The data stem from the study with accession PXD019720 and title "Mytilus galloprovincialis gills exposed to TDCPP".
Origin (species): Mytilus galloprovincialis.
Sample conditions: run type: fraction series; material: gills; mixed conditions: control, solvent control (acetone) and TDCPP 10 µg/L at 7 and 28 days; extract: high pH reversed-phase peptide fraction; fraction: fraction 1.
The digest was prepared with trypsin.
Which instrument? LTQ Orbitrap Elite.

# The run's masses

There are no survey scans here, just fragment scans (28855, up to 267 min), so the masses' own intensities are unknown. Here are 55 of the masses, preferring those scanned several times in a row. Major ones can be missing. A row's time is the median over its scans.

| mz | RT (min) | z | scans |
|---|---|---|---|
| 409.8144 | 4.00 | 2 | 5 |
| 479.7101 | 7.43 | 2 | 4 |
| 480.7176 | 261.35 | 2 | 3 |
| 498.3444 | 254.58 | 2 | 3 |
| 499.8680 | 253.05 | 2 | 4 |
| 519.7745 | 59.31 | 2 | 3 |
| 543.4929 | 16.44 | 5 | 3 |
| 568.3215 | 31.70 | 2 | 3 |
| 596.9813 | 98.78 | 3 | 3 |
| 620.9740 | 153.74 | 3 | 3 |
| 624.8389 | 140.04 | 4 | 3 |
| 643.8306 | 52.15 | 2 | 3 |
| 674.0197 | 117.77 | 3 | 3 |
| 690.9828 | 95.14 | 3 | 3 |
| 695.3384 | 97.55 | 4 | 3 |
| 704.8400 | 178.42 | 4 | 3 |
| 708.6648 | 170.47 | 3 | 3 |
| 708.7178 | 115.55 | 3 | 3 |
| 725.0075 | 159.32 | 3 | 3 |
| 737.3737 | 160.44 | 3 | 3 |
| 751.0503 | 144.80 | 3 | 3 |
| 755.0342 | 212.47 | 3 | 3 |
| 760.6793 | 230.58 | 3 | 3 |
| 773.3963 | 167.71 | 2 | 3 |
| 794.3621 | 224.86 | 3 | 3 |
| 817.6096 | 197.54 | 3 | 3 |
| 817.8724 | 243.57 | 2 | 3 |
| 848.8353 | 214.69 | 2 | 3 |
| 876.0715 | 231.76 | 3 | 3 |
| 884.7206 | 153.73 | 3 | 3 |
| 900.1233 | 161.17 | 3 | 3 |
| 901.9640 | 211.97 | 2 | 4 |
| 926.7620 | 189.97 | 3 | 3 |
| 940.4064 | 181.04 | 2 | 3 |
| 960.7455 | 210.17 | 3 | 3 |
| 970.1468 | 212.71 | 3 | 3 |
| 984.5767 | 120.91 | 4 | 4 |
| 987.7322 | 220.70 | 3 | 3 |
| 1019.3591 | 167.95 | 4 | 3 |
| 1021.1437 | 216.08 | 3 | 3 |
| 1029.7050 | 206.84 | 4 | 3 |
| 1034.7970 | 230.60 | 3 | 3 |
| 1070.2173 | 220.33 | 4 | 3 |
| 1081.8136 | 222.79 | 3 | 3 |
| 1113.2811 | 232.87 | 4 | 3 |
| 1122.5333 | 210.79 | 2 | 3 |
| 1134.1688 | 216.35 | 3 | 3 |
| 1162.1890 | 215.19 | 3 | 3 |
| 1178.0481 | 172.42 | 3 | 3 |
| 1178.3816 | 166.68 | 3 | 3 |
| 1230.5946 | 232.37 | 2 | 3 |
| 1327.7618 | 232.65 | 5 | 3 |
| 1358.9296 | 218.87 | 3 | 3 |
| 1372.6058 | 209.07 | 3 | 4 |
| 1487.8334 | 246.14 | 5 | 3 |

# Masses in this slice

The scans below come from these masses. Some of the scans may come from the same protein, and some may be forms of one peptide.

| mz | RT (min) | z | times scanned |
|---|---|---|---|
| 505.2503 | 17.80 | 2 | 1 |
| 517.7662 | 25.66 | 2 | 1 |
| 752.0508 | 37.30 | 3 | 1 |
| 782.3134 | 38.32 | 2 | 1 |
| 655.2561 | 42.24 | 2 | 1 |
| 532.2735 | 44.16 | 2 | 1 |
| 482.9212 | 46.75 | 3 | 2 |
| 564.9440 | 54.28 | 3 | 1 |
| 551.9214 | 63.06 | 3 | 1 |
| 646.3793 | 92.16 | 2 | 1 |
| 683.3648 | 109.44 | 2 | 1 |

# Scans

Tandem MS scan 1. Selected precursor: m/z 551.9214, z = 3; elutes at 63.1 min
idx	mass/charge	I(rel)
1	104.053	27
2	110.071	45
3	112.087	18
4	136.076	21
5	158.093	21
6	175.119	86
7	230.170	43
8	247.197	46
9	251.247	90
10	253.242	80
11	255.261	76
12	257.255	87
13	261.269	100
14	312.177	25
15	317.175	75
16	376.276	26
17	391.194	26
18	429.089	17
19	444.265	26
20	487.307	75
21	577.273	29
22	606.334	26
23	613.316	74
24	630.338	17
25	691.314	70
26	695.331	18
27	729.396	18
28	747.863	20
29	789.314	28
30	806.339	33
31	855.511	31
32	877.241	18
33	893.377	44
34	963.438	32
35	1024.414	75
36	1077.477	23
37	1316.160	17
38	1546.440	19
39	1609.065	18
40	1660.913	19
Matches: {"[+229.1629]-REDMSDNWSER": "almost certain"}
Protein: Spectrin beta chain (MGAL_10B079156, A0A8B6DFY0)
Peak assignments: 104.053 Imm-M; 112.087 Imm-R-NH3; 158.093 y1-NH3; 175.119 y1; 230.170 tag ion; 391.194 y3; 577.273 y4; 613.316 b3-NH3; 630.338 b3; 691.314 y5; 789.314 y6-NH3; 806.339 y6; 893.377 y7; 963.438 b6; 1024.414 y8; 1077.477 b7

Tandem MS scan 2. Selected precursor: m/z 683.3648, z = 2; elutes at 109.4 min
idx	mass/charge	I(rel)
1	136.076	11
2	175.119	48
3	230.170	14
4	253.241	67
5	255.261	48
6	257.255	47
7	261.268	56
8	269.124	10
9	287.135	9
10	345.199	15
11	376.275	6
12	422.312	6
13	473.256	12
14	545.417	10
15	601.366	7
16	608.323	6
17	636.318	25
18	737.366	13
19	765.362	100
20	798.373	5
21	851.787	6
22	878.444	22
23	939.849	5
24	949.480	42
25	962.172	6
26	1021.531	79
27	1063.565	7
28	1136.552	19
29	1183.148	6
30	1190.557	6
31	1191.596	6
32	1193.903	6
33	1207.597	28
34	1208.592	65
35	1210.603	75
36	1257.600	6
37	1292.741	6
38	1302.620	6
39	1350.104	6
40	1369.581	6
Matches: {"[+229.1629]-DAGYEIALER": "almost certain"}
Protein: Alpha-aminoadipic semialdehyde synthase (MGAL_10B066586, A0A8B6BGG4)
Peak assignments: 136.076 Imm-Y; 175.119 y1; 230.170 tag ion; 287.135 y2-NH3; 345.199 b1; 473.256 b3; 601.366 y5; 608.323 a4; 636.318 b4; 737.366 a5; 765.362 b5; 878.444 b6; 949.480 b7; 1021.531 y9

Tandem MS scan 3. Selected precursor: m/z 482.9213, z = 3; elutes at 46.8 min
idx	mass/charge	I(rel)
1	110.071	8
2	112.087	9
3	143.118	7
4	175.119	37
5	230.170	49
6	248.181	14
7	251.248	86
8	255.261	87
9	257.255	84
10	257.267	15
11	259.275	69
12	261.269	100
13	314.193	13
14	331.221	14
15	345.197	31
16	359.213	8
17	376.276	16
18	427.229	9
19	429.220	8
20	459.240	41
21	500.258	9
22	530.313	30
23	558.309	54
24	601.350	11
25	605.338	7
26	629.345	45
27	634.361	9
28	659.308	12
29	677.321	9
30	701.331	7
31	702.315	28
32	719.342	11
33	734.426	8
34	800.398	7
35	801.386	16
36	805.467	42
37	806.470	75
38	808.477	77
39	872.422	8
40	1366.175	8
Matches: {"[+229.1629]-N[+0.9840]GGVAVSDADRR": "almost certain"}
Protein: Uncharacterized protein (MGAL_10B054671, A0A8B6E647)
Peak assignments: 112.087 Imm-R-NH3; 175.119 y1; 230.170 tag ion; 314.193 y2-NH3; 331.221 y2; 345.197 b1; 429.220 y3-NH3; 459.240 b3; 500.258 y4-NH3; 530.313 a4; 558.309 b4; 601.350 a5; 629.345 b5; 701.331 y6-H2O; 702.315 y6-NH3; 719.342 y6; 800.398 y7-H2O; 801.386 y7-NH3; 872.422 y8-NH3

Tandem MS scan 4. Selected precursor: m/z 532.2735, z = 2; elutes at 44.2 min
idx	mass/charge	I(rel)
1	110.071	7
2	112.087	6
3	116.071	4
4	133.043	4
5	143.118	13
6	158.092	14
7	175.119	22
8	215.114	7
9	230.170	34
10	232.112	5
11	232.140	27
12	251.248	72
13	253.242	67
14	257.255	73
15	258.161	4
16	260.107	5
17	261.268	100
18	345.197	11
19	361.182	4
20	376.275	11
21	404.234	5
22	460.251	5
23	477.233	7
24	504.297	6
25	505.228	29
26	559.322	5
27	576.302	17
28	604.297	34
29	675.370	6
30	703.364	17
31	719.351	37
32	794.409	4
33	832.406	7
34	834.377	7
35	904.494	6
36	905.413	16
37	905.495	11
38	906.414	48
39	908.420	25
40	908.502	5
Matches: {"[+229.1629]-DC[+57.0215]VVEGR": "almost certain"}
Protein: Uncharacterized protein (MGAL_10B054671, A0A8B6E647)
Peak assignments: 112.087 Imm-R-NH3; 133.043 Imm-C(cam); 158.092 y1-NH3; 175.119 y1; 215.114 y2-NH3; 230.170 tag ion; 232.140 y2; 345.197 b1; 361.182 y3; 460.251 y4; 477.233 a2; 505.228 b2; 559.322 y5; 576.302 a3; 604.297 b3; 675.370 a4; 703.364 b4; 719.351 y6; 832.406 b5

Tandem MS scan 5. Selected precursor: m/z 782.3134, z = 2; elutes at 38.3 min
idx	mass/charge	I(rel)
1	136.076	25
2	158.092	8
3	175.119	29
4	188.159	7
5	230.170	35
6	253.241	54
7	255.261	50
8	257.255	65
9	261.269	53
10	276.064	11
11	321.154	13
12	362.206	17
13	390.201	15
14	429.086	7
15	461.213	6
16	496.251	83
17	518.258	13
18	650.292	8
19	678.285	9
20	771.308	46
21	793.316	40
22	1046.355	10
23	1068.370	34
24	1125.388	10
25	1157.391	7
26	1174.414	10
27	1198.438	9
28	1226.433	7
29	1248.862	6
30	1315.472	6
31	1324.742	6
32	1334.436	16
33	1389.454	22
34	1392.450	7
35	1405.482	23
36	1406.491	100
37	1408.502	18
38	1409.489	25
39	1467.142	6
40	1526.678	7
Matches: {"[+229.1629]-C[+57.0215]QC[+57.0215]DC[+57.0215]DGTYR": "almost certain"}
Protein: Uncharacterized protein (MGAL_10B054671, A0A8B6E647)
Peak assignments: 136.076 Imm-Y; 158.092 y1-NH3; 175.119 y1; 230.170 tag ion; 276.064 C[+57.0215]D internal; 321.154 y2-NH3; 362.206 a1; 390.201 b1; 496.251 y4; 518.258 b2; 650.292 a3; 678.285 b3; 771.308 y6; 793.316 b4; 1046.355 y8; 1068.370 b6; 1125.388 b7; 1157.391 y9-NH3; 1174.414 y9; 1198.438 a8; 1226.433 b8

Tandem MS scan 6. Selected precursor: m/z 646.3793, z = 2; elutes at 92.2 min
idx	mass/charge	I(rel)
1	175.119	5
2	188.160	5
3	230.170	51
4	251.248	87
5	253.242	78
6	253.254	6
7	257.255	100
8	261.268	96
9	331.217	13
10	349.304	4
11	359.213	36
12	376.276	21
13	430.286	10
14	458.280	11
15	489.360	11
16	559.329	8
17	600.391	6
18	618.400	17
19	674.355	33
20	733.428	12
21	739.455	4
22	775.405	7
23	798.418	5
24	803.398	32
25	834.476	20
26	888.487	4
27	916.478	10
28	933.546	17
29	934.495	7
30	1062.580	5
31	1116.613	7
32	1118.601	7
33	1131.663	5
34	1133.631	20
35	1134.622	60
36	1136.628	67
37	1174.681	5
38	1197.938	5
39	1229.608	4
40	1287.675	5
Matches: {"[+229.1629]-EVTDELK[+229.1629]": "almost certain"}
Protein: Spectrin beta chain (MGAL_10B079156, A0A8B6DFY0)
Peak assignments: 230.170 tag ion; 331.217 a1; 359.213 b1; 376.276 y1; 430.286 a2; 458.280 b2; 489.360 y2; 559.329 b3; 600.391 y3-H2O; 618.400 y3; 674.355 b4; 733.428 y4; 775.405 a5; 803.398 b5; 834.476 y5; 888.487 a6; 916.478 b6; 933.546 y6

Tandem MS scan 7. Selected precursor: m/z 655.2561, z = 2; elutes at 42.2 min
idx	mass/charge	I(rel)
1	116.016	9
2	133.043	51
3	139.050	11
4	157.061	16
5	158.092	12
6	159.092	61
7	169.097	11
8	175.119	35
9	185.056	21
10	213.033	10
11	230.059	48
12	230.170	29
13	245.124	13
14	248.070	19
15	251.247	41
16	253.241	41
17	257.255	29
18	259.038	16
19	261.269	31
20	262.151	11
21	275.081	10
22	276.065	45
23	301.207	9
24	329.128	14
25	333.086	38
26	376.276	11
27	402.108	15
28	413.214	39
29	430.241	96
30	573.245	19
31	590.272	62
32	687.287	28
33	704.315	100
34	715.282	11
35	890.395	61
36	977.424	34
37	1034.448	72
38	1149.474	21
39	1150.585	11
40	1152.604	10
Matches: {"C[+57.0215]DGSWNC[+57.0215]PASR": "almost certain"}
Protein: Uncharacterized protein (MGAL_10B054671, A0A8B6E647)
Peak assignments: 133.043 a1; 158.092 y1-NH3; 159.092 Imm-W; 169.097 PA internal; 175.119 y1; 245.124 y2-NH3; 248.070 a2; 262.151 y2; 275.081 NC[+57.0215] internal; 276.065 b2; 329.128 C[+57.0215]PA internal; 333.086 b3; 402.108 b4-H2O; 413.214 y4-NH3; 430.241 y4; 573.245 y5-NH3; 590.272 y5; 687.287 y6-NH3; 704.315 y6; 890.395 y7; 977.424 y8; 1034.448 y9; 1149.474 y10

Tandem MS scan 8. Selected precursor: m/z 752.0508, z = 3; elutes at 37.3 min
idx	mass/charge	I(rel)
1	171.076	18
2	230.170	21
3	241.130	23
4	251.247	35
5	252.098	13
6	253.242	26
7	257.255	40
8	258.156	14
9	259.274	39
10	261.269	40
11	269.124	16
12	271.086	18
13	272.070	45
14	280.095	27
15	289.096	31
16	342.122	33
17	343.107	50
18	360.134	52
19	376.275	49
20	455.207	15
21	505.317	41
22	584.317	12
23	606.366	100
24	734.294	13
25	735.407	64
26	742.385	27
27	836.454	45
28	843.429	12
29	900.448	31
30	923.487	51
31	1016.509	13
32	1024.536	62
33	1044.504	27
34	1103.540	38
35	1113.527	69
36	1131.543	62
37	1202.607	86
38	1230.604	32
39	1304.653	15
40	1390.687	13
Matches: {"TRPTQTGTGSGSVTSTETEK[+229.1629]": "almost certain"}
Protein: Uncharacterized protein (MGAL_10B054671, A0A8B6E647)
Peak assignments: 230.170 tag ion; 241.130 b2-NH3; 258.156 b2; 376.275 y1; 505.317 y2; 584.317 b5; 606.366 y3; 735.407 y4; 742.385 b7; 836.454 y5; 843.429 b8; 900.448 b9; 923.487 y6; 1016.509 a11; 1024.536 y7; 1044.504 b11; 1103.540 a12; 1113.527 b12-H2O; 1131.543 b12; 1202.607 a13; 1230.604 b13

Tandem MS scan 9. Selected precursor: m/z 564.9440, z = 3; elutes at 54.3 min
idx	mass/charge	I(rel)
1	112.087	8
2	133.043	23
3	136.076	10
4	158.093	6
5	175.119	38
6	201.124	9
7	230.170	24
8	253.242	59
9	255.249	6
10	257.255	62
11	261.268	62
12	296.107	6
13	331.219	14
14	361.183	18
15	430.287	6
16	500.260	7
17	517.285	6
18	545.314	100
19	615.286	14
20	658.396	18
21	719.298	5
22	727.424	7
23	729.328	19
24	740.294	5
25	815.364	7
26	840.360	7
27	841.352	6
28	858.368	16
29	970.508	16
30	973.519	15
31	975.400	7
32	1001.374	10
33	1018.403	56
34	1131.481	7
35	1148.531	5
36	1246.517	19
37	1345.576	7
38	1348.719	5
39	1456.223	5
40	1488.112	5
Matches: {"[+229.1629]-TVDIC[+57.0215]ENDRGER": "almost certain"}
Protein: Uncharacterized protein (MGAL_10B054671, A0A8B6E647)
Peak assignments: 112.087 Imm-R-NH3; 133.043 Imm-C(cam); 158.093 y1-NH3; 175.119 y1; 230.170 tag ion; 331.219 b1; 361.183 y3; 430.287 b2; 500.260 y4-NH3; 517.285 y4; 545.314 b3; 615.286 y5-NH3; 658.396 b4; 729.328 y6-NH3; 858.368 y7-NH3; 1018.403 y8-NH3; 1131.481 y9-NH3; 1246.517 y10-NH3; 1345.576 y11-NH3

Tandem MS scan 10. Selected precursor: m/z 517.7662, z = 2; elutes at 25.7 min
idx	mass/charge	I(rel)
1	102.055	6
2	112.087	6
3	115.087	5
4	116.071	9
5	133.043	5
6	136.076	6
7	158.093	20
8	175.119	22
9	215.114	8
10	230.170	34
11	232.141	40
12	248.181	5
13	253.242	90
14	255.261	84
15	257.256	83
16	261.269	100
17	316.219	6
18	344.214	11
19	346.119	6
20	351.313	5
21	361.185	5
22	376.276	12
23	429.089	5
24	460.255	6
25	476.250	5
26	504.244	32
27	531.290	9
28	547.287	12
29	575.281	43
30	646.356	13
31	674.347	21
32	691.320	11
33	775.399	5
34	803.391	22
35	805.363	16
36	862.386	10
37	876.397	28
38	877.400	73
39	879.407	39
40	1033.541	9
Matches: {"[+229.1629]-NC[+57.0215]AVEGR": "almost certain"}
Protein: Uncharacterized protein (MGAL_10B054671, A0A8B6E647)
Peak assignments: 102.055 Imm-E; 112.087 Imm-R-NH3; 133.043 Imm-C(cam); 158.093 y1-NH3; 175.119 y1; 215.114 y2-NH3; 230.170 tag ion; 232.141 y2; 316.219 a1; 344.214 b1; 361.185 y3; 460.255 y4; 476.250 a2; 504.244 b2; 531.290 y5; 547.287 a3; 575.281 b3; 646.356 a4; 674.347 b4; 691.320 y6; 775.399 a5; 803.391 b5

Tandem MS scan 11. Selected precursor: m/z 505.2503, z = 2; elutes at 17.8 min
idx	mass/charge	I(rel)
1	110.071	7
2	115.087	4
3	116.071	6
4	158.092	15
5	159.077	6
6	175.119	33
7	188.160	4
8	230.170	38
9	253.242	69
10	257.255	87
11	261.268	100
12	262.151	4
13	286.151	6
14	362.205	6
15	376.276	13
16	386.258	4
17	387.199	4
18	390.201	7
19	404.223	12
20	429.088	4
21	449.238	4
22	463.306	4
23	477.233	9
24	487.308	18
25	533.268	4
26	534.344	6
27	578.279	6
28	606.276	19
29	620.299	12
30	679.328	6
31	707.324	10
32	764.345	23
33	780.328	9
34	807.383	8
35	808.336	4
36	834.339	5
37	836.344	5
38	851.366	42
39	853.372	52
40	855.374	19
Matches: {"[+229.1629]-C[+57.0215]SETGAR": "almost certain"}
Protein: Uncharacterized protein (MGAL_10B054671, A0A8B6E647)
Peak assignments: 158.092 y1-NH3; 175.119 y1; 230.170 tag ion; 286.151 y3-NH3; 362.205 a1; 387.199 y4-NH3; 390.201 b1; 404.223 y4; 449.238 a2; 477.233 b2; 533.268 y5; 578.279 a3; 606.276 b3; 620.299 y6; 679.328 a4; 707.324 b4; 764.345 b5

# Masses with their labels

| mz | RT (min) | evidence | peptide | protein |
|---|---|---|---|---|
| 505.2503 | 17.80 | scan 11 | [+229.1629]-C[+57.0215]SETGAR | Uncharacterized protein (A0A8B6E647) |
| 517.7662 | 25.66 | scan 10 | [+229.1629]-NC[+57.0215]AVEGR | Uncharacterized protein (A0A8B6E647) |
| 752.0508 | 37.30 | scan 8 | TRPTQTGTGSGSVTSTETEK[+229.1629] | Uncharacterized protein (A0A8B6E647) |
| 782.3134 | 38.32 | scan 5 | [+229.1629]-C[+57.0215]QC[+57.0215]DC[+57.0215]DGTYR | Uncharacterized protein (A0A8B6E647) |
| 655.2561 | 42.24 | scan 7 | C[+57.0215]DGSWNC[+57.0215]PASR | Uncharacterized protein (A0A8B6E647) |
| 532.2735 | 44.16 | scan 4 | [+229.1629]-DC[+57.0215]VVEGR | Uncharacterized protein (A0A8B6E647) |
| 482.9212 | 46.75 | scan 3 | [+229.1629]-N[+0.9840]GGVAVSDADRR | Uncharacterized protein (A0A8B6E647) |
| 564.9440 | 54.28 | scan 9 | [+229.1629]-TVDIC[+57.0215]ENDRGER | Uncharacterized protein (A0A8B6E647) |
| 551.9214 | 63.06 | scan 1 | [+229.1629]-REDMSDNWSER | Spectrin beta chain (A0A8B6DFY0) |
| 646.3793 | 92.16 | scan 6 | [+229.1629]-EVTDELK[+229.1629] | Spectrin beta chain (A0A8B6DFY0) |
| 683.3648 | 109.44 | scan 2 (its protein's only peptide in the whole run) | [+229.1629]-DAGYEIALER | Alpha-aminoadipic semialdehyde synthase (A0A8B6BGG4) (rests on one peptide) |

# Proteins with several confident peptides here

- Scans 1 and 6: 2 peptides of Spectrin beta chain (MGAL_10B079156, A0A8B6DFY0). These scans cover residues 787-793 and 1998-2008 of its 2419 residues.
- Scans 3, 4, 5, 7, 8, 9, 10 and 11: 8 peptides of Uncharacterized protein (MGAL_10B054671, A0A8B6E647). These scans cover residues 484-490, 876-882, 953-962, 1023-1034, 1099-1118, 1238-1249, 1435-1445 and 2123-2129 of its 2322 residues.